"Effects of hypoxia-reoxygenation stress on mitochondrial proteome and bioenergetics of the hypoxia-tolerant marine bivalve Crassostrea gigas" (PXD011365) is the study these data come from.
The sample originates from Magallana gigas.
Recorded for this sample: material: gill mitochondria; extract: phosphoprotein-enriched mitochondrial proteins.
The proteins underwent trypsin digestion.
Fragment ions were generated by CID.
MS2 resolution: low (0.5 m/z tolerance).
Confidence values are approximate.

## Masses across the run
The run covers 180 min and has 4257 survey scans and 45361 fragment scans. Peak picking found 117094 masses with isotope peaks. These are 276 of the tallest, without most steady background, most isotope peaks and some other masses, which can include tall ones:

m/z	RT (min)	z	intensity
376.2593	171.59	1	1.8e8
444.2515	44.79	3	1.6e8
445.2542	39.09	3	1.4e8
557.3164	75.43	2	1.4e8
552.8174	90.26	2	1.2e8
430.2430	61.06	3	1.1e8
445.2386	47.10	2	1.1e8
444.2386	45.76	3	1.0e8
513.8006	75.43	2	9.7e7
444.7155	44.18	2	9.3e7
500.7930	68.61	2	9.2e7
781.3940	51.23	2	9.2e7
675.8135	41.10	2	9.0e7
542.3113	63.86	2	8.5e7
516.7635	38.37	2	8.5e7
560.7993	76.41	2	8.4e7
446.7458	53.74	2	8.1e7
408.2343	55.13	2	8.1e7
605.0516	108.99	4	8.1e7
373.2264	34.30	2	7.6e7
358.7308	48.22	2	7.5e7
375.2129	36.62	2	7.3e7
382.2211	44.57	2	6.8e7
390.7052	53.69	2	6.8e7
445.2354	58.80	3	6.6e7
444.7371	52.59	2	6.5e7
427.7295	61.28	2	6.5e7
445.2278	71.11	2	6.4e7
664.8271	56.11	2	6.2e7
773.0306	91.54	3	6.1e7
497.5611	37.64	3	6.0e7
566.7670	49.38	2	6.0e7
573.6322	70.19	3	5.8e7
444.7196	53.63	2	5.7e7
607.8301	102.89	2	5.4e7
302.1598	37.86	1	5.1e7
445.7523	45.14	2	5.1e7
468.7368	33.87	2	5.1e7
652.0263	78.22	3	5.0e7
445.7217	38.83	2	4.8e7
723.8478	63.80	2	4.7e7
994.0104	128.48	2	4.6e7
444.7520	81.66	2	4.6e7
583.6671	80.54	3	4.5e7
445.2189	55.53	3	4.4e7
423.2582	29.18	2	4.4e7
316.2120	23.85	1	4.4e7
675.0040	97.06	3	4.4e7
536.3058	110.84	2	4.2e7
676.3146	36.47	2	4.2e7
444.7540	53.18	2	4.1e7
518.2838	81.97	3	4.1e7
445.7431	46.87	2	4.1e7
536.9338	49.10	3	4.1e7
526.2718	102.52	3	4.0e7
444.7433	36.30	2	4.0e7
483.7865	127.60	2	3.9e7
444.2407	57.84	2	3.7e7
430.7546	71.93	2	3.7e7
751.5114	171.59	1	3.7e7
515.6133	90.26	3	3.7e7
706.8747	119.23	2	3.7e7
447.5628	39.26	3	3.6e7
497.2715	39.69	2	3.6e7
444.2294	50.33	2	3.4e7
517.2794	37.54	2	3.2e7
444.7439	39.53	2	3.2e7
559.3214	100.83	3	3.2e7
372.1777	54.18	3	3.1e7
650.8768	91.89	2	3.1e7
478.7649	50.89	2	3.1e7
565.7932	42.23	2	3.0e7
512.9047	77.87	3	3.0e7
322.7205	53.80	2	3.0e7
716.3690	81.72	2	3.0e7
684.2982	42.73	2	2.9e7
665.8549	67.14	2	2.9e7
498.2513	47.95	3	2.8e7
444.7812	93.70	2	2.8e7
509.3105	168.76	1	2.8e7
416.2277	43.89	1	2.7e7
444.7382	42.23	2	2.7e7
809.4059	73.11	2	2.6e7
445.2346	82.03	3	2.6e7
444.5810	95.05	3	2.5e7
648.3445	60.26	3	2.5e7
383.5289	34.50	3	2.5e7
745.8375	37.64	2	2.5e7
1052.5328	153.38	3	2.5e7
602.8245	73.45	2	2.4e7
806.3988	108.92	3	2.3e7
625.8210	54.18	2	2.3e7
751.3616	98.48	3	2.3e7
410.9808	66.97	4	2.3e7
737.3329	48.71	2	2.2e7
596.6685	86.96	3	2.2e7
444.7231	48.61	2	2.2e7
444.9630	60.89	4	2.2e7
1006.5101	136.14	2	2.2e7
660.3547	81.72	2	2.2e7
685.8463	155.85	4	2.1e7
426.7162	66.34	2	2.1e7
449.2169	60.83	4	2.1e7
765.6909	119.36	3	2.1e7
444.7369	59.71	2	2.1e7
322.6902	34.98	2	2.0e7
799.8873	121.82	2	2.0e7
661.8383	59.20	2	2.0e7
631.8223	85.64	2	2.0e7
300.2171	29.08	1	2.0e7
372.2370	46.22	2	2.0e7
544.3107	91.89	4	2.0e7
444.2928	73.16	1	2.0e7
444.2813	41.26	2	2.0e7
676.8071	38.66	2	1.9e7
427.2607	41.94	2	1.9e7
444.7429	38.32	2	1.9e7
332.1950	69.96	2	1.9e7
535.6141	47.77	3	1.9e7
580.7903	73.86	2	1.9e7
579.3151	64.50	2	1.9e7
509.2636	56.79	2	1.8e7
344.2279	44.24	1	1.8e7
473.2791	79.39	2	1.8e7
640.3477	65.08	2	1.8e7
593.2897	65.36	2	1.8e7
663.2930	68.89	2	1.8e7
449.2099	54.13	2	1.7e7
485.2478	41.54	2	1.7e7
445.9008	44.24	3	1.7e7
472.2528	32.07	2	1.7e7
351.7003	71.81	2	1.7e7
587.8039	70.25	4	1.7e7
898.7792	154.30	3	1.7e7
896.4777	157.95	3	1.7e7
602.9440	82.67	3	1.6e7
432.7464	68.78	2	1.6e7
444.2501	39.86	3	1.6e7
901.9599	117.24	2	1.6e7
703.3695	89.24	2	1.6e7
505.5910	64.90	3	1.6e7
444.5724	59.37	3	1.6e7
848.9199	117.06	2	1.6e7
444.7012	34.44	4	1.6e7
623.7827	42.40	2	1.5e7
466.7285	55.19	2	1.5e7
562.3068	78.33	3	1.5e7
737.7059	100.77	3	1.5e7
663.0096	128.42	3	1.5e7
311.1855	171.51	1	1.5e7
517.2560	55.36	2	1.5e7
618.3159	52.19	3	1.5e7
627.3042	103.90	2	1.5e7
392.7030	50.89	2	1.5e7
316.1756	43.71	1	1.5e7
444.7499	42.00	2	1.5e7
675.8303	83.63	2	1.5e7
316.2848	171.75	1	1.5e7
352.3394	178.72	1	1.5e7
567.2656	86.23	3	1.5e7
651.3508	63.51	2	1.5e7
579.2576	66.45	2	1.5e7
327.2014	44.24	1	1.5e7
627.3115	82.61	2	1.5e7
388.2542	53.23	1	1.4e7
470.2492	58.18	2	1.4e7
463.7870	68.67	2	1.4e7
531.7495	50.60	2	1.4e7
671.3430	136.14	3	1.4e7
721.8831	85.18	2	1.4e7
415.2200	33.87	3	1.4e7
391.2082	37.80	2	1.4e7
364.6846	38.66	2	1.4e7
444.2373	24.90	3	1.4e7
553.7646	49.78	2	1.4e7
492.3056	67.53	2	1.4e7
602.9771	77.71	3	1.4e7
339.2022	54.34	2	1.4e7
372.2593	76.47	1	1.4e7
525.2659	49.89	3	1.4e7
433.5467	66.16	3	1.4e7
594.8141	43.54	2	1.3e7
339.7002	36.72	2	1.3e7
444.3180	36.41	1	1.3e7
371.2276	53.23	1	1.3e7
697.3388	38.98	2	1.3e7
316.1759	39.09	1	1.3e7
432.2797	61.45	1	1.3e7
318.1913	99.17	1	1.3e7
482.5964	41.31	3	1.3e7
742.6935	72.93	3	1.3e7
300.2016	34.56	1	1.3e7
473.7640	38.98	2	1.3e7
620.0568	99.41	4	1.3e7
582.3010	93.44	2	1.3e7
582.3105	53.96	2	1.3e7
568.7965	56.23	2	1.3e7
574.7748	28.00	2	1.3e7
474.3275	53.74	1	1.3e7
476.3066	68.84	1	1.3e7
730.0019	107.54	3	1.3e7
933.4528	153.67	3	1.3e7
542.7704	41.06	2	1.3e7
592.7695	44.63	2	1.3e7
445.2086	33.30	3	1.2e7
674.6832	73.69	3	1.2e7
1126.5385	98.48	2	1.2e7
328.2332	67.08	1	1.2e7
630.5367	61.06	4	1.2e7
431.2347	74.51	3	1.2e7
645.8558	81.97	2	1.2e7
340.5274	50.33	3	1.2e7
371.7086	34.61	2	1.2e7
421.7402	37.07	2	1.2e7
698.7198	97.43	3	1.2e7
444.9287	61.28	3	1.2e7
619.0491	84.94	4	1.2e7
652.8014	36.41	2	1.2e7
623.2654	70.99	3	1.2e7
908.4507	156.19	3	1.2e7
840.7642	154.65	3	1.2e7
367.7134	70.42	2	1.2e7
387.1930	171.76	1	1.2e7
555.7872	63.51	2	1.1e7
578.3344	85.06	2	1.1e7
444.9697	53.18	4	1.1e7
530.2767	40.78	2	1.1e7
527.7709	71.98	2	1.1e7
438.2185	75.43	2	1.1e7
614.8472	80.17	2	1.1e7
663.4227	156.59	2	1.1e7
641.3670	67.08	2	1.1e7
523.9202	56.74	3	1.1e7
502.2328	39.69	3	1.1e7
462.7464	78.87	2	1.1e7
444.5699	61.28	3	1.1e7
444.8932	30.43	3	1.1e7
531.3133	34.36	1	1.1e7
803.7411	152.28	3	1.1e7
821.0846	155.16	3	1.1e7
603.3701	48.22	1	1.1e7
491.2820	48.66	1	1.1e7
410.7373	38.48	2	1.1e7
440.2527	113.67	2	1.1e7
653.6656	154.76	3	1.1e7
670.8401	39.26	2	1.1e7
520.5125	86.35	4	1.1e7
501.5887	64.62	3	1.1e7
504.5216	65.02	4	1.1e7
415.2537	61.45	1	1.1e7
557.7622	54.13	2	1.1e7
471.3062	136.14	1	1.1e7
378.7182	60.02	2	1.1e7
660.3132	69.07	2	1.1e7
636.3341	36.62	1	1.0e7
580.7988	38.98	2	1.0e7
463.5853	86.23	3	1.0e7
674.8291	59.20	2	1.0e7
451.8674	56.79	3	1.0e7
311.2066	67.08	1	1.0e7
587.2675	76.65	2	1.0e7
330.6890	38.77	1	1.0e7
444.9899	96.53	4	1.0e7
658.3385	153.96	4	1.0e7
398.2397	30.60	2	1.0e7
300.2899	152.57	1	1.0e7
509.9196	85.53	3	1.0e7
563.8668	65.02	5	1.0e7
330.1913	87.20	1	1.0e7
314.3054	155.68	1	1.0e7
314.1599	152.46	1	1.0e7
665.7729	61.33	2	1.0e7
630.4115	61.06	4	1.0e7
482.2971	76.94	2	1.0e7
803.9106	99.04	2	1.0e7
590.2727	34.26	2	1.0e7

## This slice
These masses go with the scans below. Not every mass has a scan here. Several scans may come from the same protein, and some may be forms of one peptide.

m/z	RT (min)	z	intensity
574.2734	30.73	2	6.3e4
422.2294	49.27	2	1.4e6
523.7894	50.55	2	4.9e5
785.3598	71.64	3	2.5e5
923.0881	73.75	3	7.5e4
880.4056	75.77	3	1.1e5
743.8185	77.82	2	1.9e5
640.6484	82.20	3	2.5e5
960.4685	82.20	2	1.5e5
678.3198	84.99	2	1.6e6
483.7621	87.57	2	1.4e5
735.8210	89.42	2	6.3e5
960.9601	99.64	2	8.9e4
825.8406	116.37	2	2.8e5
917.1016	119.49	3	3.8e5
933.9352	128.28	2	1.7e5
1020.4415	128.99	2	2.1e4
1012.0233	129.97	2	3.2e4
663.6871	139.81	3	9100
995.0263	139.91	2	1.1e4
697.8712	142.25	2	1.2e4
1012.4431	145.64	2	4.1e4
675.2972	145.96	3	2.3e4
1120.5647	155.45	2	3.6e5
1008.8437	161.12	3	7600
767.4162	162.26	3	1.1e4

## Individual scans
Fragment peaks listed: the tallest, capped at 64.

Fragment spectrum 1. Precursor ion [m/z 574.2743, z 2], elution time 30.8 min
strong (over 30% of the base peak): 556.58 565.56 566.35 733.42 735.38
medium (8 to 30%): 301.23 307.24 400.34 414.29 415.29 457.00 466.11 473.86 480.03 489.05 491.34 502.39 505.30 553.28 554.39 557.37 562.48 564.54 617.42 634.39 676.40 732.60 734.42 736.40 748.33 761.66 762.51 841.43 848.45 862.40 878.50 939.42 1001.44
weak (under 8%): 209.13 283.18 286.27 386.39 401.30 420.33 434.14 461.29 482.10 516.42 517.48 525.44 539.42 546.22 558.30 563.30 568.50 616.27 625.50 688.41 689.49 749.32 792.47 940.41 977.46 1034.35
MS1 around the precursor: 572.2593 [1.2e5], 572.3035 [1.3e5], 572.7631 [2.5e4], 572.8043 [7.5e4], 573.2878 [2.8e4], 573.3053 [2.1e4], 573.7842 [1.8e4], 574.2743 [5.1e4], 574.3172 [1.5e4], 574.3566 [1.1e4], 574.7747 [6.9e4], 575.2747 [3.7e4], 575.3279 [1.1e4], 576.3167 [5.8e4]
Shortlist:
1. LGDEGGQAIC[+57.0215]K [99%]
Protein: T-complex-associated testis-expressed protein 1 (CGI_10025394, K1R202, Magallana gigas)
What each peak is:
ion	m/z
y2 +C[+57.0215]K	307.24
y3 +I	420.33
y4 +A	491.34
y6 +GQ	676.40
y7 +G	733.42
y8 +E	862.40
y9 +D	977.46
y10 +G	1034.35
b3 +LGD	286.27
b9	841.43
b10 +C[+57.0215]	1001.44
parent-H2O^2+	565.56
y7 isotope	734.42

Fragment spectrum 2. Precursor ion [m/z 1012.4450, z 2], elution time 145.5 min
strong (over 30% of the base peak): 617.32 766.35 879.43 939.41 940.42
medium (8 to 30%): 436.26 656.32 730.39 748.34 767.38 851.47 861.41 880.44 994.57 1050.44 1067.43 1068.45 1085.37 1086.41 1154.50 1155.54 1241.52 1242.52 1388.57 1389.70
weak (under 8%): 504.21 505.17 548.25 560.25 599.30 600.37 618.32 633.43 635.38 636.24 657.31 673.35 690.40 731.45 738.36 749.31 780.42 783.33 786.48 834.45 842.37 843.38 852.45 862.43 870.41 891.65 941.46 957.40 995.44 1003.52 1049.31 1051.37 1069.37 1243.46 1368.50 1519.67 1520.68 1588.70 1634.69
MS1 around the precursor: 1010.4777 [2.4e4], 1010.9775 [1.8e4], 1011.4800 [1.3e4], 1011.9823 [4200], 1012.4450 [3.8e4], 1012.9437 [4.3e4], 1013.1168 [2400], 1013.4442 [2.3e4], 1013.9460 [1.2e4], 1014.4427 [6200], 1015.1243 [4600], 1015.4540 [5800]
Shortlist:
1. NQFDMFSSQPWGYFNR [99%]
Protein: Transferrin-like domain-containing protein (A0A8W8IMA9, Magallana gigas)
What each peak is:
ion	m/z
y3 +FNR	436.26
y4 +Y	599.30
y5 +G	656.32
y7 +PW	939.41
y8 +Q	1067.43
y9 +S	1154.50
y10 +S	1241.52
y11 +F	1388.57
y12 +M	1519.67
y13 +D	1634.69
b4	505.17
b5 +M	636.24
b6 +F	783.33
b7 +S	870.41
b8 +S	957.40
b9 +Q	1085.37
b11 +PW	1368.50
b13 +GY	1588.70
y8-NH3	1050.44
b6-NH3	766.35
parent-H2O^2+	1003.52
y5 isotope	657.31
b6-NH3 isotope	767.38
y7 isotope	940.42
y8-NH3 isotope	1051.37
b9 isotope	1086.41
y9 isotope	1155.54
y10 isotope	1242.52
y11 isotope	1389.70
y12 isotope	1520.68

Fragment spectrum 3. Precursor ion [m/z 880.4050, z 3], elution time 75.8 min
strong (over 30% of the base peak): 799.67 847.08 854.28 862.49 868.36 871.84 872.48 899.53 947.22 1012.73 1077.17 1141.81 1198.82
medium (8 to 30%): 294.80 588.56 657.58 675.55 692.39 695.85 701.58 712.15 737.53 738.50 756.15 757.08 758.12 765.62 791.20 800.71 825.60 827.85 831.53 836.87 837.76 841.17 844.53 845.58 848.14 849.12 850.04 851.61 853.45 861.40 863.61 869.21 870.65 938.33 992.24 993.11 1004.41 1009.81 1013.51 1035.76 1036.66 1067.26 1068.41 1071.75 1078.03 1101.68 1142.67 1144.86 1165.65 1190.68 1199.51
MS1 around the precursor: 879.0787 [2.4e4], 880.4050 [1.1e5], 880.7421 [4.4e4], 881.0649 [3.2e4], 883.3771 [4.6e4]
Shortlist: no confident match

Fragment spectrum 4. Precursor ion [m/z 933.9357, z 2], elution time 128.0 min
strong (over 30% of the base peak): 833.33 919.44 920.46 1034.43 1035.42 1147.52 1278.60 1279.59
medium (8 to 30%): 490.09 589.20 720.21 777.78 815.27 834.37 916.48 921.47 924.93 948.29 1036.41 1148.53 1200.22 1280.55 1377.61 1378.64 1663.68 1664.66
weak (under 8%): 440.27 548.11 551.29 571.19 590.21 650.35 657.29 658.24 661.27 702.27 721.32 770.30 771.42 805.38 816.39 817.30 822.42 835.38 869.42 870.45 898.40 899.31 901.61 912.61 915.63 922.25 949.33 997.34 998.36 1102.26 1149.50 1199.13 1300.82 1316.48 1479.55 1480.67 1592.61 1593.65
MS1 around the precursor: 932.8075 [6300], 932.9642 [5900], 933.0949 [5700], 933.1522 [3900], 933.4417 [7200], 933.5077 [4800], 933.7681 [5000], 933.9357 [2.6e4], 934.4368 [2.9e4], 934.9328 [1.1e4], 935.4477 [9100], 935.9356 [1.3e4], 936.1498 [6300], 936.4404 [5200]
Shortlist:
1. GDADMVMLDPGDVYLAGK [99%]
Protein: Transferrin-like domain-containing protein (A0A8W8IMA9, Magallana gigas)
What each peak is:
ion	m/z
y5	551.29
y6 +V	650.35
y8 +GD	822.42
y9 +P	919.44
y10 +D	1034.43
y11 +L	1147.52
y12 +M	1278.60
y13 +V	1377.61
b5	490.09
b6 +V	589.20
b7 +M	720.21
b8 +L	833.33
b9 +D	948.29
b11 +PG	1102.26
b13 +DV	1316.48
b14 +Y	1479.55
b15 +L	1592.61
b16 +A	1663.68
b6-H2O	571.19
b7-H2O	702.27
b8-H2O	815.27
parent-H2O^2+	924.93
b6 isotope	590.21
b7 isotope	721.32
b8-H2O isotope	816.39
b8 isotope	834.37
y9 isotope	920.46
b9 isotope	949.33
y10 isotope	1035.42
y11 isotope	1148.53
y12 isotope	1279.59
y13 isotope	1378.64
b14 isotope	1480.67
b15 isotope	1593.65
b16 isotope	1664.66

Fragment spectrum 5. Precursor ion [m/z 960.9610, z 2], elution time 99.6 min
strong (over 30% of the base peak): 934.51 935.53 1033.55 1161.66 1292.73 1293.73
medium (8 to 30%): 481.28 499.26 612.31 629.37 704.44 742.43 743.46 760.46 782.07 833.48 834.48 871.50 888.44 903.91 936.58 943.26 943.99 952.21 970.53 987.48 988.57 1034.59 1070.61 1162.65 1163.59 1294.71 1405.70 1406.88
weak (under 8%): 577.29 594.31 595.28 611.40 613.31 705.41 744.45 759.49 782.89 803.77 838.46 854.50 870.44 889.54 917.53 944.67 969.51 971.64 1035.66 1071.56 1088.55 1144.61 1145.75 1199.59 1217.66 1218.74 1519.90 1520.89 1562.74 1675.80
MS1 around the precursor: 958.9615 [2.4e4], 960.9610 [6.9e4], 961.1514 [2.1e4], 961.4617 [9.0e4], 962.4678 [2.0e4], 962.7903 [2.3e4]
Shortlist:
1. N[+0.9840]GQTNIMQVTEC[+57.0215]NAIVK [55%]
2. NGQTN[+0.9840]IMQVTEC[+57.0215]NAIVK [20%]
3. NGQ[+0.9840]TNIMQVTEC[+57.0215]NAIVK [15%]
Too few site-determining ions to place the modification firmly.
Protein: Transferrin-like domain-containing protein (A0A8W8IMA9, Magallana gigas)
What each peak is (top candidate):
ion	m/z
y6	704.44
y7 +E	833.48
y8 +T	934.51
y9 +V	1033.55
y10 +Q	1161.66
y11 +M	1292.73
y12 +I	1405.70
y13 +N	1519.90
b6	629.37
b8 +MQ	888.44
b9 +V	987.48
b10 +T	1088.55
b11 +E	1217.66
b14 +C[+57.0215]NA	1562.74
b15 +I	1675.80
y8-NH3	917.53
y10-NH3	1144.61
b5-NH3	499.26
b6-H2O	611.40
b6-NH3	612.31
b7-H2O	742.43
b7-NH3	743.46
b8-H2O	870.44
b8-NH3	871.50
b9-H2O	969.51
b9-NH3	970.53
b10-H2O	1070.61
b11-H2O	1199.59
b7 or y13^2+	760.46
parent-H2O^2+	952.21
b6-NH3 isotope	613.31
y6 isotope	705.41
y7 isotope	834.48
b8 isotope	889.54
y8 isotope	935.53
b9-NH3 isotope	971.64
b9 isotope	988.57
y9 isotope	1034.59
y10 isotope	1162.65
b11 isotope	1218.74
y11 isotope	1293.73
y12 isotope	1406.88
y13 isotope	1520.89

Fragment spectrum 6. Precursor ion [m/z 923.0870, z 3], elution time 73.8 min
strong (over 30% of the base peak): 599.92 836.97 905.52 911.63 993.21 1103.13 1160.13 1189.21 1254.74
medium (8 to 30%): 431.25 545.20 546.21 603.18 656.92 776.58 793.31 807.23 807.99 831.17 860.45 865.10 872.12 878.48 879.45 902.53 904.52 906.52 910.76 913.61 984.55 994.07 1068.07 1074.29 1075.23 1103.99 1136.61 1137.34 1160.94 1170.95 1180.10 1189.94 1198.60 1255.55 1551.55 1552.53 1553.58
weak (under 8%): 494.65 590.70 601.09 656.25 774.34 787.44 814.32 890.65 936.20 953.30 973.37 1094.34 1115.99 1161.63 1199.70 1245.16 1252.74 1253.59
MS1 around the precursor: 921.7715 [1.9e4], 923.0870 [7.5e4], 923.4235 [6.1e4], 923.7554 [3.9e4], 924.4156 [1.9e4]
Shortlist:
1. QMMGDGYNQEC[+71.0371]QIPLKEQGDGQKV [70%]
2. anything else [30%]
Protein: Sodium-and chloride-dependent glycine transporter 2 (A0A8W8L0F0, Magallana gigas), if the peptide is right
What each peak is:
ion	m/z
y4	431.25
y8	860.45
y9^2+ +K	494.65
y11 +PL	1198.60
y11^2+	599.92
y14^2+ +C[+71.0371]QI	807.23
y15^2+ +E	872.12
y16^2+ +Q	936.20
y17^2+ +N	993.21
y19^2+ +GY	1103.13
y20^3+ +D	774.34
y21^2+ +G	1189.21
y21^3+	793.31
y22^2+ +M	1254.74
y22^3+	836.97
b15^2+	890.65
y21-H2O^2+	1180.10
b5-H2O	545.20
b10-NH3	1137.34
b13-H2O	1551.55
b13-H2O^2+	776.58
b22-H2O^2+	1252.74
y6 or b6-NH3	603.18
b20-H2O^2+ or y20^2+	1160.13
y11 isotope	1199.70

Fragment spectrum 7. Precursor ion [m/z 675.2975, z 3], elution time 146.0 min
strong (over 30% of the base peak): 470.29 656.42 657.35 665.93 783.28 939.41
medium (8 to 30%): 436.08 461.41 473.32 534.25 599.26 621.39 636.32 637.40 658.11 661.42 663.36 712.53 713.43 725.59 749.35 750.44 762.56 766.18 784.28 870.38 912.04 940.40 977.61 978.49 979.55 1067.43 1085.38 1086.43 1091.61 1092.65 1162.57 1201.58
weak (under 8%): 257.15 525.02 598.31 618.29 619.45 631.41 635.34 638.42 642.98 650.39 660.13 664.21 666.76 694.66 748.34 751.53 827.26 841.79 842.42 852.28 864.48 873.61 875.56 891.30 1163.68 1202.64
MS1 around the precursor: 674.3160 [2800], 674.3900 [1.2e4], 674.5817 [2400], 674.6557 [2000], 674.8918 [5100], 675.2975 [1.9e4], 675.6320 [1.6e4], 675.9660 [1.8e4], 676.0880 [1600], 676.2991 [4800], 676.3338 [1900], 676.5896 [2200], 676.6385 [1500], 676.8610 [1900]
The same neutral mass as scan 2, in a different charge state. The peaks in common include that scan's b6, b7, b9, y3, y4, y5, y7 and y8.
Shortlist:
1. NQFDMFSSQPWGYFNR [99%]
Protein: Transferrin-like domain-containing protein (A0A8W8IMA9, Magallana gigas)
What each peak is:
ion	m/z
y3 +FNR	436.08
y4 +Y	599.26
y5 +G	656.42
y6 +W	842.42
y7 +P	939.41
y8 +Q	1067.43
y10^2+ +SS	621.39
y11^2+ +F	694.66
y14^2+ +FDM	891.30
b5	636.32
b6 +F	783.28
b7 +S	870.38
b9 +SQ	1085.38
b12^2+ +PWG	713.43
b5-H2O	618.29
b6-NH3	766.18
b7-H2O	852.28
b8-H2O^2+ or y7^2+	470.29
y8^2+ or b9-H2O^2+	534.25
b5 isotope	637.40
b6 isotope	784.28
y7 isotope	940.40
b9 isotope	1086.43

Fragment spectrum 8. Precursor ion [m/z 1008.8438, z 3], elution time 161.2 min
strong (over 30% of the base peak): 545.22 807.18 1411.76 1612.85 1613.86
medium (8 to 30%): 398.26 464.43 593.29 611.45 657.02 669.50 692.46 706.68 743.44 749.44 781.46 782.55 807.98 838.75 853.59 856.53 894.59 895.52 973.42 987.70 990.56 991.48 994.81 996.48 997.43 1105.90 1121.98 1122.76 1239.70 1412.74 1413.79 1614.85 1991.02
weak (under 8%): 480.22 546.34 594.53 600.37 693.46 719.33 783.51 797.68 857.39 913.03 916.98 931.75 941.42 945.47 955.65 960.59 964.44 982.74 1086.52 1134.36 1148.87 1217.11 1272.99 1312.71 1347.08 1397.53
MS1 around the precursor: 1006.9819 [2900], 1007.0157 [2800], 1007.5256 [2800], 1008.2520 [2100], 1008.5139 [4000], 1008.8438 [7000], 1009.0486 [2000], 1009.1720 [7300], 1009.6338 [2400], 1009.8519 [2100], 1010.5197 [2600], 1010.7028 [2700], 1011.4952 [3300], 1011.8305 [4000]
Shortlist:
1. TEGKPTEPMDILVPSFC[+57.0215]NIIGMLFTGR selected as M+1 [90%]
Protein: Cytochrome P450 2D14 (CGI_10014162, K1Q9W0, Magallana gigas)
What each peak is:
ion	m/z
y4	480.22
y5 +L	593.29
y7 +GM	781.46
y8 +I	894.59
y14	1612.85
y14^2+	807.18
y15^2+ +V	856.53
y25^2+	1397.53
b7	743.44
b10 +PMD	1086.52
b11^2+ +I	600.37
b12 +L	1312.71
b12^2+	657.02
b13 +V	1411.76
b13^2+	706.68
b20^2+	1121.98
b23^2+ +GML	1272.99
y9-NH3	990.56
y13-H2O^2+	749.44
y17-H2O^2+	960.59
b4-H2O	398.26
y7 isotope	782.55
y8 isotope	895.52
b13 isotope	1412.74
y14 isotope	1613.86

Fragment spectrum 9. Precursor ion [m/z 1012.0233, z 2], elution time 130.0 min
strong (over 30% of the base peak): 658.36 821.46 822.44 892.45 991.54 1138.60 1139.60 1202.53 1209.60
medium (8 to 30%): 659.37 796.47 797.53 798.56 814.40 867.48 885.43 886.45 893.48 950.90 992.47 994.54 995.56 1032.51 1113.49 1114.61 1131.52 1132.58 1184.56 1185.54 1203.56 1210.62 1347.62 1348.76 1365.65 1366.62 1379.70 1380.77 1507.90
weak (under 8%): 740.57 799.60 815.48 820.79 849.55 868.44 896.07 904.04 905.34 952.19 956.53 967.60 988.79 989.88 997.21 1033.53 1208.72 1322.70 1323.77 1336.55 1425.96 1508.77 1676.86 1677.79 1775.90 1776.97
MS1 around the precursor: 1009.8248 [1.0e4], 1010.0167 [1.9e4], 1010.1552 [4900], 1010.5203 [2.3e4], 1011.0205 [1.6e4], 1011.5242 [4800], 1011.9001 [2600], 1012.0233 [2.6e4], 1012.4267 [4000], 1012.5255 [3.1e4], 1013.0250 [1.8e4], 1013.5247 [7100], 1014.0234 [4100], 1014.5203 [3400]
Shortlist:
1. DVATEGAGLAFVAYPDVVTK [99%]
Protein: Sodium-and chloride-dependent glycine transporter 2 (A0A8W8L0F0, Magallana gigas)
What each peak is:
ion	m/z
y6	658.36
y7 +Y	821.46
y8 +A	892.45
y9 +V	991.54
y10 +F	1138.60
y11 +A	1209.60
y12 +L	1322.70
y13 +G	1379.70
y15 +GA	1507.90
b9	814.40
b10 +A	885.43
b11 +F	1032.51
b12 +V	1131.52
b13 +A	1202.53
b14 +Y	1365.65
b17 +PDV	1676.86
b18 +V	1775.90
y18-H2O^2+	896.07
b9-H2O	796.47
b10-H2O	867.48
b12-H2O	1113.49
b13-H2O	1184.56
b14-H2O	1347.62
y6 isotope	659.37
b9 isotope	815.48
y7 isotope	822.44
b10-H2O isotope	868.44
b10 isotope	886.45
y8 isotope	893.48
y9 isotope	992.47
b11 isotope	1033.53
b12-H2O isotope	1114.61
b12 isotope	1132.58
y10 isotope	1139.60
b13-H2O isotope	1185.54
b13 isotope	1203.56
y11 isotope	1210.62
y12 isotope	1323.77
b14-H2O isotope	1348.76
b14 isotope	1366.62
y13 isotope	1380.77
y15 isotope	1508.77
b18 isotope	1776.97

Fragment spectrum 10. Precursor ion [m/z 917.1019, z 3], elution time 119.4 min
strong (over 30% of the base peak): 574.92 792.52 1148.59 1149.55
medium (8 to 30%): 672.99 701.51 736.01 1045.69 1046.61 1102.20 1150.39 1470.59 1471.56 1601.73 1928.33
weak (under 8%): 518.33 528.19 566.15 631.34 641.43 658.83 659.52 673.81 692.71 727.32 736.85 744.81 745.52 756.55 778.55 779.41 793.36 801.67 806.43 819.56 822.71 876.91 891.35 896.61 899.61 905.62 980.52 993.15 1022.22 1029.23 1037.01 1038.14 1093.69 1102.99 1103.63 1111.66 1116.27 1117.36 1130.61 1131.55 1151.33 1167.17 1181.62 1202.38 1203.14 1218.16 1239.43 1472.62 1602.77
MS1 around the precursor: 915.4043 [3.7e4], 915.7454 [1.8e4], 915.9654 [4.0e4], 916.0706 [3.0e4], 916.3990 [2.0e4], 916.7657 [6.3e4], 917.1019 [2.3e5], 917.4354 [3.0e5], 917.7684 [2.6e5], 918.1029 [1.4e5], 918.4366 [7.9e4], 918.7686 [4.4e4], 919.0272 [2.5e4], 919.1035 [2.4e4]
Shortlist:
1. VPVTDYMTC[+57.0215]NYGSIPANTVMTSSLK [90%]
Protein: Transferrin-like domain-containing protein (A0A8W8IMA9, Magallana gigas)
What each peak is:
ion	m/z
y9	980.52
y11 +PA	1148.59
y11^2+	574.92
y12^2+ +I	631.34
b7	806.43
b10 +TC[+57.0215]N	1181.62
b11^2+ +Y	672.99
b12^2+ +G	701.51
b13^2+ +S	744.81
b14 +I	1601.73
b14^2+	801.67
b18^2+	993.15
y5-NH3	518.33
y11-H2O	1130.61
b13-H2O	1470.59
b13-H2O^2+	736.01
b14-H2O^2+	792.52
y11 isotope	1149.55
b13-H2O isotope	1471.56
b14 isotope	1602.77

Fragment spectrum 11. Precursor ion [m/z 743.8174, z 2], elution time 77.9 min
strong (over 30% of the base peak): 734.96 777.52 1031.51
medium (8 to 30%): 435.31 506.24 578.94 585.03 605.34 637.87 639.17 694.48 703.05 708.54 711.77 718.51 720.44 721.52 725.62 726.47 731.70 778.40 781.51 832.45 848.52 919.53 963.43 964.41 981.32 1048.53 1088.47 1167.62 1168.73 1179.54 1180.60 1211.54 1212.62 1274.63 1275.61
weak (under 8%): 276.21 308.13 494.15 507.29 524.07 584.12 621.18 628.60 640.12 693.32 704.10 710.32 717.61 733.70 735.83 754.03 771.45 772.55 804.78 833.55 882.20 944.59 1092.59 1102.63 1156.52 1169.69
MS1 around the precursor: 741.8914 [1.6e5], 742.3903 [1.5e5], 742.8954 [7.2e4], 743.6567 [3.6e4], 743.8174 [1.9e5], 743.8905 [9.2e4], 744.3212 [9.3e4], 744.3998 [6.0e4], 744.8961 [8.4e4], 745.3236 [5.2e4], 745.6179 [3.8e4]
Shortlist:
1. C[+57.0215]M[+15.9949]SEDAGDVAFLR [99%]
Protein: Transferrin-like domain-containing protein (A0A8W8IMA9, Magallana gigas)
What each peak is:
ion	m/z
y3 +FLR	435.31
y4 +A	506.24
y5 +V	605.34
y6 +D	720.44
y7 +G	777.52
y8 +A	848.52
y9 +D	963.43
y10 +E	1092.59
y11 +S	1179.54
b2 +C[+57.0215]M[+15.9949]	308.13
b4 +SE	524.07
b5 +D	639.17
b6 +A	710.32
b8 +GD	882.20
b9 +V	981.32
b5-H2O	621.18
parent-H2O^2+	734.96
y4 isotope	507.29
y7 isotope	778.40
y9 isotope	964.41
y11 isotope	1180.60

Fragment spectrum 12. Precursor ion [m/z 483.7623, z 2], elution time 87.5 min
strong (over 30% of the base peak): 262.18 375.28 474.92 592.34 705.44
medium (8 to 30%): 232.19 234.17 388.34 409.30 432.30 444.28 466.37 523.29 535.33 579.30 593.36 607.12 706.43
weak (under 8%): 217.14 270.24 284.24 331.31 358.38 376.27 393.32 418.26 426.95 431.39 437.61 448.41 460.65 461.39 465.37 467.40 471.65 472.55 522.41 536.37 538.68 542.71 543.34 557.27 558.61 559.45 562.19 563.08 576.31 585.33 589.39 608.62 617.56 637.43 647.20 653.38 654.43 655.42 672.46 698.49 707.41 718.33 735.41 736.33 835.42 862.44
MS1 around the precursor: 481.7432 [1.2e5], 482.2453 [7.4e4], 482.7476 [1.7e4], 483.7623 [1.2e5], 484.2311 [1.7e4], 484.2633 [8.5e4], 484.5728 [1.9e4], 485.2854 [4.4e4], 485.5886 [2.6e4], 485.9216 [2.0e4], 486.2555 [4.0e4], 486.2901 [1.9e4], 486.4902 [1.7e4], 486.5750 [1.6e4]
Shortlist:
1. NFIGFGVGR [99%]
Protein: Cytochrome P450 2D14 (CGI_10014162, K1Q9W0, Magallana gigas)
What each peak is:
ion	m/z
y2 +GR	232.19
y3 +V	331.31
y4 +G	388.34
y5 +F	535.33
y6 +G	592.34
y7 +I	705.44
b2 +NF	262.18
b3 +I	375.28
b4 +G	432.30
b5 +F	579.30
b7 +GV	735.41
b7-NH3	718.33
a2	234.17
parent-H2O^2+	474.92
b3 isotope	376.27
y5 isotope	536.37
y6 isotope	593.36
y7 isotope	706.43
b7 isotope	736.33

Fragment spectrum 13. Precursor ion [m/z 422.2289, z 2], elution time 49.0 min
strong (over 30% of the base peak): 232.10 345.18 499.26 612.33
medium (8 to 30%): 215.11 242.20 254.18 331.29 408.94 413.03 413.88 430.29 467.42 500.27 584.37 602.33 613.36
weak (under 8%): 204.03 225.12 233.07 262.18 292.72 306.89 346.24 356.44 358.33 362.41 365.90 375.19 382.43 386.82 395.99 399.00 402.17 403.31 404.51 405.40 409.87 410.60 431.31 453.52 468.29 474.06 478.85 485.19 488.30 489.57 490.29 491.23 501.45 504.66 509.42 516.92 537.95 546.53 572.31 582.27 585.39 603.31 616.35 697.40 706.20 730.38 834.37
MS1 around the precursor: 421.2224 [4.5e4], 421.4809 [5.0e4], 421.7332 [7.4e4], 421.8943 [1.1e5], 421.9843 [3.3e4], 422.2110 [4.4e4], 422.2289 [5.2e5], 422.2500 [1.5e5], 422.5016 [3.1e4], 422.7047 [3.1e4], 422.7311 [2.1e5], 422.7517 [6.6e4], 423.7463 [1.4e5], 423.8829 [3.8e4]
Shortlist:
1. AC[+57.0215]LPGIGR [99%]
Protein: Transferrin-like domain-containing protein (A0A8W8IMA9, Magallana gigas)
What each peak is:
ion	m/z
y4	402.17
y5 +P	499.26
y6 +L	612.33
y2-NH3	215.11
a2	204.03
y2 or b2	232.10
y3 or b3	345.18
parent-H2O^2+	413.03
y5 isotope	500.27
y6 isotope	613.36

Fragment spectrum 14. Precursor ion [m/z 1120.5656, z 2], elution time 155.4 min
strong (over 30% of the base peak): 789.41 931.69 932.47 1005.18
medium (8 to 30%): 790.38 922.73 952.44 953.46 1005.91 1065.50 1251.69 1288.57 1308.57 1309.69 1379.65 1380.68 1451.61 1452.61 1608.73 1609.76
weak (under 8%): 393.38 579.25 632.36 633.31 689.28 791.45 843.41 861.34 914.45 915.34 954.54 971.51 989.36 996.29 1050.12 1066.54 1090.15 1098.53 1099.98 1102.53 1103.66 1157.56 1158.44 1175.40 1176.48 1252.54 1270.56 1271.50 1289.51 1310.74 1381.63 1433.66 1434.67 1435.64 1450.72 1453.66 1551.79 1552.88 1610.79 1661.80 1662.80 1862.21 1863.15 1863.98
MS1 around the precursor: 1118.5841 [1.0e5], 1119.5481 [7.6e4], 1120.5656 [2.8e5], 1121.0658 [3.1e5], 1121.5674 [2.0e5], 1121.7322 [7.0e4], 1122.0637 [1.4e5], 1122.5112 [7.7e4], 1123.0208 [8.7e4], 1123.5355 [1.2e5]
Shortlist:
1. AC[+57.0215]FPGVGTAAGWLYPIGEFVK [99%]
Protein: Transferrin-like domain-containing protein (A0A8W8IMA9, Magallana gigas)
What each peak is:
ion	m/z
y3 +FVK	393.38
y5 +GE	579.25
y7 +PI	789.41
y8 +Y	952.44
y9 +L	1065.50
y10 +W	1251.69
y11 +G	1308.57
y12 +A	1379.65
y13 +A	1450.72
y14 +T	1551.79
y15 +G	1608.73
y18^2+ +PGV	931.69
y19^2+ +F	1005.18
b6	632.36
b7 +G	689.28
b9 +TA	861.34
b11 +AG	989.36
b12 +W	1175.40
b13 +L	1288.57
b14 +Y	1451.61
b16 +PI	1661.80
y18-H2O^2+	922.73
b9-H2O	843.41
b10-H2O	914.45
b11-H2O	971.51
b12-H2O	1157.56
b13-H2O	1270.56
b6 isotope	633.31
y8 isotope	953.46
y9 isotope	1066.54
b12-H2O isotope	1158.44
b12 isotope	1176.48
y10 isotope	1252.54
b13-H2O isotope	1271.50
b13 isotope	1289.51
y11 isotope	1309.69
y12 isotope	1380.68
b14 isotope	1452.61
y14 isotope	1552.88
y15 isotope	1609.76
b16 isotope	1662.80

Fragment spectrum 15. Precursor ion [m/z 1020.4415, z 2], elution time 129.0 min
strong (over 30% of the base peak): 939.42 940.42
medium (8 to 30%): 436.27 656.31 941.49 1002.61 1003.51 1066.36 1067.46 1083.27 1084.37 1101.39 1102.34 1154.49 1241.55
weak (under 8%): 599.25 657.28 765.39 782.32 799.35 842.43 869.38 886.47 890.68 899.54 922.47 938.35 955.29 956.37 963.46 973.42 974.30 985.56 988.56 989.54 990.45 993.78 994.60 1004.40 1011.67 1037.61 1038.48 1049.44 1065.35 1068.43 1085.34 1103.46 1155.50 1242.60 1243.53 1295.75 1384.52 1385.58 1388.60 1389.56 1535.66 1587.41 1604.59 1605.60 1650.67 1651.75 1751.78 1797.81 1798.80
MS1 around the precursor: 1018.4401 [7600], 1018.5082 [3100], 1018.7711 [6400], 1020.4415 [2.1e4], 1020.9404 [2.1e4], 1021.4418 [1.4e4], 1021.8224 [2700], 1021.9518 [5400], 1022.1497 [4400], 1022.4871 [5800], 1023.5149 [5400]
Relative to scan 2, this peptide measures about 15.99 Da heavier. The peaks in common include that scan's y3, y4, y5, y7, y8, y9, y10 and y11. Shifted by that mass: scan 2's b6 to 799.35, b8 to 973.42, b9 to 1101.39, b11 to 1384.52, b13 to 1604.59.
Shortlist:
1. NQFDM[+15.9949]FSSQPWGYFNR [99%]
Protein: Transferrin-like domain-containing protein (A0A8W8IMA9, Magallana gigas)
What each peak is:
ion	m/z
y3 +FNR	436.27
y4 +Y	599.25
y5 +G	656.31
y6 +W	842.43
y7 +P	939.42
y8 +Q	1067.46
y9 +S	1154.49
y10 +S	1241.55
y11 +F	1388.60
y12 +M[+15.9949]	1535.66
y13 +D	1650.67
y14 +F	1797.81
y14^2+	899.54
y15^2+ +Q	963.46
b6	799.35
b8 +SS	973.42
b9 +Q	1101.39
b11 +PW	1384.52
b13 +GY	1604.59
b14 +F	1751.78
y7-NH3	922.47
y8-H2O	1049.44
b6-NH3	782.32
b7-NH3	869.38
b8-H2O	955.29
b9-H2O	1083.27
b9-NH3	1084.37
y5 isotope	657.28
y7 isotope	940.42
y8 isotope	1068.43
b9-NH3 isotope	1085.34
b9 isotope	1102.34
y9 isotope	1155.50
y10 isotope	1242.60
b11 isotope	1385.58
y11 isotope	1389.56
b13 isotope	1605.60
y13 isotope	1651.75
y14 isotope	1798.80

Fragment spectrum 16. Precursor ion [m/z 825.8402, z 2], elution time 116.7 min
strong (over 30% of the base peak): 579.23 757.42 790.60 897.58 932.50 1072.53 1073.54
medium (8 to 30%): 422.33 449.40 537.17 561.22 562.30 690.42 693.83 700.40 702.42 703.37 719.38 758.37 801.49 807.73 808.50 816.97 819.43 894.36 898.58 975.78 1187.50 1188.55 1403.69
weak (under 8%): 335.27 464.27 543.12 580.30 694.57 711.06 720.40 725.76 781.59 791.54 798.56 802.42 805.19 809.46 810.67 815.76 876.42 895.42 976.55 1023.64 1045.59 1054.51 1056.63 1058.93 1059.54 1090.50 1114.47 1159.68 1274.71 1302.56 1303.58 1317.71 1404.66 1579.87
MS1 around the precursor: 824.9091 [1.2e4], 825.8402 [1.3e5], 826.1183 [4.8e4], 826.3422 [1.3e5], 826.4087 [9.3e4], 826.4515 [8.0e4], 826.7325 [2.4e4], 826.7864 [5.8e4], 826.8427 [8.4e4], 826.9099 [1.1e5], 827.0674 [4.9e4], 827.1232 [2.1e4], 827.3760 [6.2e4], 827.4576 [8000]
Shortlist:
1. C[+57.0215]STDDPFAGYDGAFK [99%]
Protein: Transferrin-like domain-containing protein (A0A8W8IMA9, Magallana gigas)
What each peak is:
ion	m/z
y4	422.33
y6 +YD	700.40
y7 +G	757.42
y10 +PFA	1072.53
y11 +D	1187.50
y12 +D	1302.56
y13 +T	1403.69
y13^2+	702.42
b4	464.27
b5 +D	579.23
b8 +PFA	894.36
b10 +GY	1114.47
y10-H2O	1054.51
b5-H2O	561.22
b8-H2O	876.42
y5 or y10^2+	537.17
parent-H2O^2+	816.97
b5 isotope	580.30
y7 isotope	758.37
b8 isotope	895.42
y10 isotope	1073.54
y11 isotope	1188.55
y12 isotope	1303.58
y13 isotope	1404.66

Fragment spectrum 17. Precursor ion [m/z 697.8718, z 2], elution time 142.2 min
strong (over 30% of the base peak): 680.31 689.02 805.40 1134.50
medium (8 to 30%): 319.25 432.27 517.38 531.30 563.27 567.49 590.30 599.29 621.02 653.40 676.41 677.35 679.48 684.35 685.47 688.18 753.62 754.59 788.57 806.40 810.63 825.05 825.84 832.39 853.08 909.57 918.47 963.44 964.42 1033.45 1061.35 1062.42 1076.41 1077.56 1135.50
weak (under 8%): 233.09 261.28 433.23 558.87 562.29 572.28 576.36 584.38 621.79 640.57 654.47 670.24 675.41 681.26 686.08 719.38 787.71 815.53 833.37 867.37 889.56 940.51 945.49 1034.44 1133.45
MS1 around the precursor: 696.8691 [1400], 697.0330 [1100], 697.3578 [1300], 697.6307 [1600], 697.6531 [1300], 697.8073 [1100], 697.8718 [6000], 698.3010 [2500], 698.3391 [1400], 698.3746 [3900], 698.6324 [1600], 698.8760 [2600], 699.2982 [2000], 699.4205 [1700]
Shortlist:
1. FLTDIELMLGSR [99%]
Protein: Sodium-and chloride-dependent glycine transporter 2 (A0A8W8L0F0, Magallana gigas)
What each peak is:
ion	m/z
y3 +GSR	319.25
y4 +L	432.27
y5 +M	563.27
y6 +L	676.41
y7 +E	805.40
y8 +I	918.47
y9 +D	1033.45
y9^2+	517.38
y10 +T	1134.50
b2 +FL	261.28
b5 +TDI	590.30
b6 +E	719.38
b7 +L	832.39
b8 +M	963.44
b9 +L	1076.41
b10 +G	1133.45
b5-H2O	572.28
b8-H2O	945.49
a2	233.09
a5	562.29
parent-H2O^2+	689.02
y4 isotope	433.23
y6 isotope	677.35
y7 isotope	806.40
b7 isotope	833.37
b8 isotope	964.42
y9 isotope	1034.44
b9 isotope	1077.56
y10 isotope	1135.50

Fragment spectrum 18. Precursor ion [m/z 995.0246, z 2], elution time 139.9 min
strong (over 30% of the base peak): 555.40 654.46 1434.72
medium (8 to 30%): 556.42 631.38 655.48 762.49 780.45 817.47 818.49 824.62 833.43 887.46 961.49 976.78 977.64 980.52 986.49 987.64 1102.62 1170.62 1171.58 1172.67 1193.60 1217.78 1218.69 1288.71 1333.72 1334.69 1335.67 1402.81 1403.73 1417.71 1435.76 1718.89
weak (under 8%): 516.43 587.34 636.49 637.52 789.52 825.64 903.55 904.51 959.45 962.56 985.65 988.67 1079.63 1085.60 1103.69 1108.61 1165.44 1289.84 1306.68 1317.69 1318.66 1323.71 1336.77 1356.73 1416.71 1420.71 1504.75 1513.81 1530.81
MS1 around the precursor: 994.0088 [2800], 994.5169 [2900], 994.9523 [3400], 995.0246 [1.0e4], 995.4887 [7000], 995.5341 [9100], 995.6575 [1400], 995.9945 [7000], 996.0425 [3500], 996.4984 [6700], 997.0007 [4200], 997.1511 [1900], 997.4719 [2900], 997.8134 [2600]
Shortlist:
1. TPFLQNADDYGIVPGLLR [99%]
Protein: Reticulon-4-interacting protein 1-like protein, mitochondrial (CGI_10013310, K1Q3I0, Magallana gigas)
What each peak is:
ion	m/z
y5	555.40
y6 +V	654.46
y8 +GI	824.62
y9 +Y	987.64
y10 +D	1102.62
y11 +D	1217.78
y12 +A	1288.71
y13 +N	1402.81
y14 +Q	1530.81
b5	587.34
b8 +NAD	887.46
b10 +DY	1165.44
b12 +GI	1335.67
b13 +V	1434.72
y6-H2O	636.49
y6-NH3	637.52
y10-NH3	1085.60
b12-H2O	1317.69
b13-H2O	1416.71
b13-NH3	1417.71
y5 isotope	556.42
y6 isotope	655.48
y8 isotope	825.64
y9 isotope	988.67
y10 isotope	1103.69
y11 isotope	1218.69
y12 isotope	1289.84
b12 isotope	1336.77
y13 isotope	1403.73
b13 isotope	1435.76

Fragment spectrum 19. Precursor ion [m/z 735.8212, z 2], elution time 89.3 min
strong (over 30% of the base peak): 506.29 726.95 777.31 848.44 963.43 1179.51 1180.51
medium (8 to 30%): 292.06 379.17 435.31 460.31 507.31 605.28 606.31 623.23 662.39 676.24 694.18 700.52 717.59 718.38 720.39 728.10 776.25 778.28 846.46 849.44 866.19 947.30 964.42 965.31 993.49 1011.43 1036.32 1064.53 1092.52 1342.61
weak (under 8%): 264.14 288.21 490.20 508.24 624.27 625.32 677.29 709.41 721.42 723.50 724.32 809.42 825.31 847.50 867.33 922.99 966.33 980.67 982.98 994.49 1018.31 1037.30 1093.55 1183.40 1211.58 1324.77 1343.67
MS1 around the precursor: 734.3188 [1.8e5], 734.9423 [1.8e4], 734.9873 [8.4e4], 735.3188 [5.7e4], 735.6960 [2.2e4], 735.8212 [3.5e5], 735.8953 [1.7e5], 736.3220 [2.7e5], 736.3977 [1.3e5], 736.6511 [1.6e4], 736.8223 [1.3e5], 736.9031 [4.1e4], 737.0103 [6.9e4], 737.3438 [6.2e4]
Compared with scan 11, this peptide measures about 15.99 Da lighter. Shared peaks include scan 11's y4, y5, y6, y7, y8, y9, y10 and y11. Shifted by that mass: scan 11's b2 to 292.06, b5 to 623.23, b6 to 694.18, b8 to 866.19.
Shortlist:
1. C[+57.0215]MSEDAGDVAFLR [99%]
Protein: Transferrin-like domain-containing protein (A0A8W8IMA9, Magallana gigas)
What each peak is:
ion	m/z
y2 +LR	288.21
y3 +F	435.31
y4 +A	506.29
y5 +V	605.28
y6 +D	720.39
y7 +G	777.31
y8 +A	848.44
y9 +D	963.43
y10 +E	1092.52
y11 +S	1179.51
b2 +C[+57.0215]M	292.06
b3 +S	379.17
b5 +ED	623.23
b6 +A	694.18
b8 +GD	866.19
b10 +VA	1036.32
b11 +F	1183.40
b4-H2O	490.20
b6-H2O	676.24
b9-H2O	947.30
b10-H2O	1018.31
a2	264.14
parent-H2O^2+	726.95
y4 isotope	507.31
y5 isotope	606.31
b5 isotope	624.27
b6-H2O isotope	677.29
y6 isotope	721.42
y7 isotope	778.28
y8 isotope	849.44
b8 isotope	867.33
y9 isotope	964.42
b10 isotope	1037.30
y10 isotope	1093.55
y11 isotope	1180.51

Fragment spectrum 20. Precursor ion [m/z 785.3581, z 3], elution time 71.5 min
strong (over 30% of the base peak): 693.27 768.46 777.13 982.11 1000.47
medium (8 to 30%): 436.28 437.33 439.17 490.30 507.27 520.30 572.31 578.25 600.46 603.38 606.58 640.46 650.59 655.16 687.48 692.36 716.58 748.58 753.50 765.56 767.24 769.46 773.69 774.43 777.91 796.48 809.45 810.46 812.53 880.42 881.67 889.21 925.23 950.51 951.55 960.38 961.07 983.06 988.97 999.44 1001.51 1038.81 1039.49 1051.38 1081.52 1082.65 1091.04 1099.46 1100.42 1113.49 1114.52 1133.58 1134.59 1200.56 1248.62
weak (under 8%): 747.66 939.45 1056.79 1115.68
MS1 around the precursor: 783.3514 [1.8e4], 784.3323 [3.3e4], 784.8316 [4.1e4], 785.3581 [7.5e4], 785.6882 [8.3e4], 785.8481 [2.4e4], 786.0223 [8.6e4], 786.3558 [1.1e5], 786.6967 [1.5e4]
Shortlist:
1. DYNPNQKPVSLC[+57.0215]EGC[+71.0371]AAGGFR [40%]
2. anything else [60%]
Protein: Transferrin-like domain-containing protein (A0A8W8IMA9, Magallana gigas), if the peptide is right
What each peak is:
ion	m/z
y4	436.28
y5 +A	507.27
y6 +A	578.25
y8 +GC[+71.0371]	809.45
y11^2+ +LC[+57.0215]E	606.58
y19^2+	1038.81
b9	1056.79
b10^2+ +S	572.31
b13^2+ +LC[+57.0215]E	773.69
b15^2+ +GC[+71.0371]	889.21
b8-H2O	939.45
b9-NH3	1039.49
b4 or y5-NH3	490.30
y8 isotope	810.46

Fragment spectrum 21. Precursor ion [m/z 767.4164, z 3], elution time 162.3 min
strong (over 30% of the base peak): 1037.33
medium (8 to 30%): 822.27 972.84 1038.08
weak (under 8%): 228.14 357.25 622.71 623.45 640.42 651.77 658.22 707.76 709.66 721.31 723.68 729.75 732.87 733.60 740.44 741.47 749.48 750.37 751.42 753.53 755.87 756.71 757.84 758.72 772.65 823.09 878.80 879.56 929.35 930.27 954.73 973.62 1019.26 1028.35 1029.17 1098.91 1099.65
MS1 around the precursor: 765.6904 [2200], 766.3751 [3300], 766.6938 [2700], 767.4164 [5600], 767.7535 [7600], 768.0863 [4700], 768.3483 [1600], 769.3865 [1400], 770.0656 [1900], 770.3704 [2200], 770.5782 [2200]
Shortlist:
1. NIESTIVELGGIFTQLAHMVK [99%]
Protein: Syntaxin-5 (CGI_10010550, K1QBE2, Magallana gigas)
What each peak is:
ion	m/z
y12^2+	651.77
y15^2+ +VEL	822.27
y16^2+ +I	878.80
y17^2+ +T	929.35
y18^2+ +S	972.84
y19^2+ +E	1037.33
b19-H2O^2+	1019.26

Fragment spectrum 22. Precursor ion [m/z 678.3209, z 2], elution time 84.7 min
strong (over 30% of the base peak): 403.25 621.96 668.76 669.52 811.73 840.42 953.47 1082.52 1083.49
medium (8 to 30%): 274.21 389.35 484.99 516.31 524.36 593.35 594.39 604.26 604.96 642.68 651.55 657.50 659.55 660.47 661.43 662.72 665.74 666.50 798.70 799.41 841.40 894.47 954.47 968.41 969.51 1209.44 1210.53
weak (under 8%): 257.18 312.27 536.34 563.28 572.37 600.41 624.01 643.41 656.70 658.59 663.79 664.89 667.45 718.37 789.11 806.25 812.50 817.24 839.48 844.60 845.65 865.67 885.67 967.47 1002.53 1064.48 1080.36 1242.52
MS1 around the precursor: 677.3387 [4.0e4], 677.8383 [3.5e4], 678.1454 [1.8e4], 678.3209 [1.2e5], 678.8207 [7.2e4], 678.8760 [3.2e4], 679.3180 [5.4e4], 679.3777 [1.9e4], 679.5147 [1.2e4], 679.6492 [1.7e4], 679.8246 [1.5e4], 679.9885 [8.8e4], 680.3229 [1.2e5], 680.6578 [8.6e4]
Shortlist:
1. IC[+57.0215]ELC[+57.0215]SGFLEK [99%]
Protein: Transferrin-like domain-containing protein (A0A8W8IMA9, Magallana gigas)
What each peak is:
ion	m/z
y3 +LEK	389.35
y4 +F	536.34
y5 +G	593.35
y7 +C[+57.0215]S	840.42
y8 +L	953.47
y9 +E	1082.52
y10 +C[+57.0215]	1242.52
y10^2+	621.96
b2 +IC[+57.0215]	274.21
b3 +E	403.25
b4 +L	516.31
b8	967.47
b10 +LE	1209.44
y9-H2O	1064.48
parent-H2O^2+	669.52
y7 isotope	841.40
y8 isotope	954.47
y9 isotope	1083.49
b10 isotope	1210.53

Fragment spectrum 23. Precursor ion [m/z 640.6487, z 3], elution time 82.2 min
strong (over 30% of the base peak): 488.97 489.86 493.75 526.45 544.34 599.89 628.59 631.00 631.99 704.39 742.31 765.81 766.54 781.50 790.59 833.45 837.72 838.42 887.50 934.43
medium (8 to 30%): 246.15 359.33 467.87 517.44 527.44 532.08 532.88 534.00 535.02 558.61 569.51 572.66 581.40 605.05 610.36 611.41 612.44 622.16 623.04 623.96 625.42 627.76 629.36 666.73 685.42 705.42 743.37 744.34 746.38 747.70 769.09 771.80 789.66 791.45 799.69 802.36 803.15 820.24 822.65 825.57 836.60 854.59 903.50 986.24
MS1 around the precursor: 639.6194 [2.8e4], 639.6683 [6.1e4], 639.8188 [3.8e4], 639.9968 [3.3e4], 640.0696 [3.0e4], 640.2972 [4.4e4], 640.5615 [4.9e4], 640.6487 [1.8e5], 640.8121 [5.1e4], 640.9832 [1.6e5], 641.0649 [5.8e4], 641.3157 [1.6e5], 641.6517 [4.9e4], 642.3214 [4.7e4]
Shortlist:
1. NGQTNIMQVTEC[+57.0215]NAIVK [99%]
Protein: Transferrin-like domain-containing protein (A0A8W8IMA9, Magallana gigas)
What each peak is:
ion	m/z
y2 +VK	246.15
y3 +I	359.33
y5 +NA	544.34
y6 +C[+57.0215]	704.39
y7 +E	833.45
y8 +T	934.43
y8^2+	467.87
y9^2+ +V	517.44
y10^2+ +Q	581.40
y16^2+	903.50
b9^2+	493.75
b14^2+	781.50
b15^2+ +I	837.72
y5-H2O	526.45
b6-H2O	610.36
b7-NH3	742.31
b11-H2O^2+	599.89
b16^2+ or b8	887.50
y5-H2O isotope	527.44
y6 isotope	705.42
b7-NH3 isotope	743.37

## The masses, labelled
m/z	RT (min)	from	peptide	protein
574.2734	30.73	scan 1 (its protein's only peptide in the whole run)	LGDEGGQAIC[+57.0215]K	T-complex-associated testis-expressed protein 1 (K1R202) (rests on one peptide)
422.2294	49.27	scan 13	AC[+57.0215]LPGIGR	Transferrin-like domain-containing protein (A0A8W8IMA9)
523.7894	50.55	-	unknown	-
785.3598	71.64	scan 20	DYNPNQKPVSLC[+57.0215]EGC[+71.0371]AAGGFR (only a guess)	Transferrin-like domain-containing protein (A0A8W8IMA9), if the peptide is right
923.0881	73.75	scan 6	QMMGDGYNQEC[+71.0371]QIPLKEQGDGQKV (uncertain)	Sodium-and chloride-dependent glycine transporter 2 (A0A8W8L0F0), if the peptide is right
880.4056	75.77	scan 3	unknown	-
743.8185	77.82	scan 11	C[+57.0215]M[+15.9949]SEDAGDVAFLR	Transferrin-like domain-containing protein (A0A8W8IMA9)
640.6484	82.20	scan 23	NGQTNIMQVTEC[+57.0215]NAIVK	Transferrin-like domain-containing protein (A0A8W8IMA9)
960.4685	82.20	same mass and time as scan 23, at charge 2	NGQTNIMQVTEC[+57.0215]NAIVK	Transferrin-like domain-containing protein (A0A8W8IMA9)
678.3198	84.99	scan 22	IC[+57.0215]ELC[+57.0215]SGFLEK	Transferrin-like domain-containing protein (A0A8W8IMA9)
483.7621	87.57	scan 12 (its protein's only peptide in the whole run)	NFIGFGVGR	Cytochrome P450 2D14 (K1Q9W0) (rests on one peptide)
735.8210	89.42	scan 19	C[+57.0215]MSEDAGDVAFLR	Transferrin-like domain-containing protein (A0A8W8IMA9)
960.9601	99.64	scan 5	N[+0.9840]GQTNIMQVTEC[+57.0215]NAIVK (site uncertain)	Transferrin-like domain-containing protein (A0A8W8IMA9)
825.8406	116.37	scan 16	C[+57.0215]STDDPFAGYDGAFK	Transferrin-like domain-containing protein (A0A8W8IMA9)
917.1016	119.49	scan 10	VPVTDYMTC[+57.0215]NYGSIPANTVMTSSLK	Transferrin-like domain-containing protein (A0A8W8IMA9)
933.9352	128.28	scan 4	GDADMVMLDPGDVYLAGK	Transferrin-like domain-containing protein (A0A8W8IMA9)
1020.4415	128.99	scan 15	NQFDM[+15.9949]FSSQPWGYFNR	Transferrin-like domain-containing protein (A0A8W8IMA9)
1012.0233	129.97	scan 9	DVATEGAGLAFVAYPDVVTK	Sodium-and chloride-dependent glycine transporter 2 (A0A8W8L0F0)
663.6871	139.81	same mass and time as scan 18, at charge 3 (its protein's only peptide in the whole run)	TPFLQNADDYGIVPGLLR	Reticulon-4-interacting protein 1-like protein, mitochondrial (K1Q3I0) (rests on one peptide)
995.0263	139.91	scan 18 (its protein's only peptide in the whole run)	TPFLQNADDYGIVPGLLR	Reticulon-4-interacting protein 1-like protein, mitochondrial (K1Q3I0) (rests on one peptide)
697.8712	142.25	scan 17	FLTDIELMLGSR	Sodium-and chloride-dependent glycine transporter 2 (A0A8W8L0F0)
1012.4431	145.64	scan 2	NQFDMFSSQPWGYFNR	Transferrin-like domain-containing protein (A0A8W8IMA9)
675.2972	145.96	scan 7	NQFDMFSSQPWGYFNR	Transferrin-like domain-containing protein (A0A8W8IMA9)
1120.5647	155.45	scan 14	AC[+57.0215]FPGVGTAAGWLYPIGEFVK	Transferrin-like domain-containing protein (A0A8W8IMA9)
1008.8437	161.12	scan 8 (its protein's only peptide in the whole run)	TEGKPTEPMDILVPSFC[+57.0215]NIIGMLFTGR selected as M+1	Cytochrome P450 2D14 (K1Q9W0) (rests on one peptide)
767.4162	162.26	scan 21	NIESTIVELGGIFTQLAHMVK	Syntaxin-5 (K1QBE2)

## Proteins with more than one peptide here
- Scans 2, 4, 5, 7, 10, 11, 13, 14, 15, 16, 19, 22 and 23: 9 peptides of Transferrin-like domain-containing protein (A0A8W8IMA9, Magallana gigas). These scans cover residues 147-167, 169-185, 214-224, 226-253, 281-305, 332-347, 438-455 and 497-504 of its 767 residues. Scan 20 may belong here too.
- Scans 8 and 12: 2 peptides of Cytochrome P450 2D14 (CGI_10014162, K1Q9W0, Magallana gigas). These scans cover residues 188-214 and 457-465 of its 526 residues.
- Scans 9 and 17: 2 peptides of Sodium-and chloride-dependent glycine transporter 2 (A0A8W8L0F0, Magallana gigas). These scans cover residues 338-357 and 463-474 of its 599 residues. Scan 6 may belong here too.